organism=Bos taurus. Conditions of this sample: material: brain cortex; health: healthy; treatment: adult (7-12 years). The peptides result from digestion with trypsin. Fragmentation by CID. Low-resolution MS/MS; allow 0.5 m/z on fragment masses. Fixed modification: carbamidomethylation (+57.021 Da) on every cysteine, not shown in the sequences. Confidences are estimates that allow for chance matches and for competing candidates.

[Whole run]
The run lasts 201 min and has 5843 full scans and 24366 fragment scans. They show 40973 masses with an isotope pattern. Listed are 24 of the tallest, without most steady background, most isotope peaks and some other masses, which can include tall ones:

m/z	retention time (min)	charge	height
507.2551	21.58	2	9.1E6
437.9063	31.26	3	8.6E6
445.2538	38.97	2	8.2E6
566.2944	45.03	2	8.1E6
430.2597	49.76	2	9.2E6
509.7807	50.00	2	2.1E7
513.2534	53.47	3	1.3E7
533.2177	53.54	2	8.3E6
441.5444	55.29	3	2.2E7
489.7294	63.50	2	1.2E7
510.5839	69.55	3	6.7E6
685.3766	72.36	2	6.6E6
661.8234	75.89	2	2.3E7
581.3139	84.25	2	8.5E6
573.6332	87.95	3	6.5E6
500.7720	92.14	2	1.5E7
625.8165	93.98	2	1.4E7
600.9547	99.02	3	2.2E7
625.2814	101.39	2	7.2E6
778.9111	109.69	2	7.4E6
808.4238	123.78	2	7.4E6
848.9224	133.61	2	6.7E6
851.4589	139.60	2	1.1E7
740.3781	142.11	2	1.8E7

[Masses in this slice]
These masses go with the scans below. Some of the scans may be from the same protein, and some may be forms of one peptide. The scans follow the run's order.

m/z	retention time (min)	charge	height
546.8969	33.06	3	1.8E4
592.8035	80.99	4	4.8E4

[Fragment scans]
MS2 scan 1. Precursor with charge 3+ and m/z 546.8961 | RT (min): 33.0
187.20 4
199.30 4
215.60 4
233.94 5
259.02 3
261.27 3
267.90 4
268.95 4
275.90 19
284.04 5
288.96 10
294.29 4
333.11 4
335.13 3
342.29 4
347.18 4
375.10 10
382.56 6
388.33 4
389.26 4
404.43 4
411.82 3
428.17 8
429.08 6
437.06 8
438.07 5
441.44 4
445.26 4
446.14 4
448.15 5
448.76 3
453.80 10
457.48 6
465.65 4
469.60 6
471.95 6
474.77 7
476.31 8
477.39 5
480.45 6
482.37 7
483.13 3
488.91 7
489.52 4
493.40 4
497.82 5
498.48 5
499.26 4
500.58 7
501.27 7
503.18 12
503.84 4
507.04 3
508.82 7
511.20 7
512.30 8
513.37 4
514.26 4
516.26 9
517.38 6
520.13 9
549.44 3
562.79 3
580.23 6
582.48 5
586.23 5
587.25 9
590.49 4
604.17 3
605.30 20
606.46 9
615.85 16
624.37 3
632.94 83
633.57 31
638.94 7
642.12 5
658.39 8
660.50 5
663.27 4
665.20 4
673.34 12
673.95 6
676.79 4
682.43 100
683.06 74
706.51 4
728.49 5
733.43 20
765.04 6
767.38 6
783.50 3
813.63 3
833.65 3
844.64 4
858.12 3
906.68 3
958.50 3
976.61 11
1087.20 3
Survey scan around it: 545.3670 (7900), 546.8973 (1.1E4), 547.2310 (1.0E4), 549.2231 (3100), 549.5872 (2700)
Fragment annotation: y13 2+ or b13 2+ 682.43, y12 2+ 632.94, y7 733.43, y5 605.30, b2 or y2 275.90, b13-H2O 2+ or y13-H2O 2+ 673.34, y10 976.61, b8 2+ 453.80, b3 375.10, y5-H2O 587.25, y5 isotope 606.46, y4 476.31, a3 347.18, b5 663.27
Best candidate: DCVCKGGEGAEAEEK
Estimated confidence: 99%
From: Metallothionein-3 (MT3, P37359)

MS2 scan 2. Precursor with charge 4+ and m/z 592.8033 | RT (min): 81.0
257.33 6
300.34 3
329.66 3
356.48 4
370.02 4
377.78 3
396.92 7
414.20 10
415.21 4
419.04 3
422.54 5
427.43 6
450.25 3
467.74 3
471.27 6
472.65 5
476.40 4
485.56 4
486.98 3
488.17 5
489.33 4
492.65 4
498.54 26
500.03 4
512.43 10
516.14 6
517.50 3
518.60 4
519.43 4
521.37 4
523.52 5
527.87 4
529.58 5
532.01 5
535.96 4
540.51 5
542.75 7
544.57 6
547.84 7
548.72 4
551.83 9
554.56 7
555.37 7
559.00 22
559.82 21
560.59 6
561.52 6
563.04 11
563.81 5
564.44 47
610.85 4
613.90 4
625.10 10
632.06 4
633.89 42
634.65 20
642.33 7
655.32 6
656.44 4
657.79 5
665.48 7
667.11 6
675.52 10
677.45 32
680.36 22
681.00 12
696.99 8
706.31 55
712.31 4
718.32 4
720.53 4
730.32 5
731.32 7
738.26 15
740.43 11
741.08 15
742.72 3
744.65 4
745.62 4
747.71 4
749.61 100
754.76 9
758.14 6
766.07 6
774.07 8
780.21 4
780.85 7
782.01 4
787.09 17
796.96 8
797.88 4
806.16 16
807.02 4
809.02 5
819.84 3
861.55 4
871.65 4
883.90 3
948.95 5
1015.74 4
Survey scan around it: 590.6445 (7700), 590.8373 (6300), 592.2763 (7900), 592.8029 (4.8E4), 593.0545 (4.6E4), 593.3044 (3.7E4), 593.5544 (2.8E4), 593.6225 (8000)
Fragment annotation: y14 2+ 749.61, y13 2+ 706.31, y11 2+ 633.89, y12 2+ 677.45, y8 2+ 498.54, y15 2+ 806.16, y6 738.26, b6-H2O or y14-H2O 2+ 740.43, y18 3+ 675.52, y4 512.43, b10 2+ 551.83, b7 871.65
Best candidate: DTKKWVLSGSN[Deamidated]GVTRPEYSSR
Estimated confidence: 95%
From: Thy-1 membrane glycoprotein (THY1, F6QMY2)

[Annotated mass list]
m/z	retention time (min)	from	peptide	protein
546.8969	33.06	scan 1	DCVCKGGEGAEAEEK	MT3
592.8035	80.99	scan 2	DTKKWVLSGSN[Deamidated]GVTRPEYSSR	THY1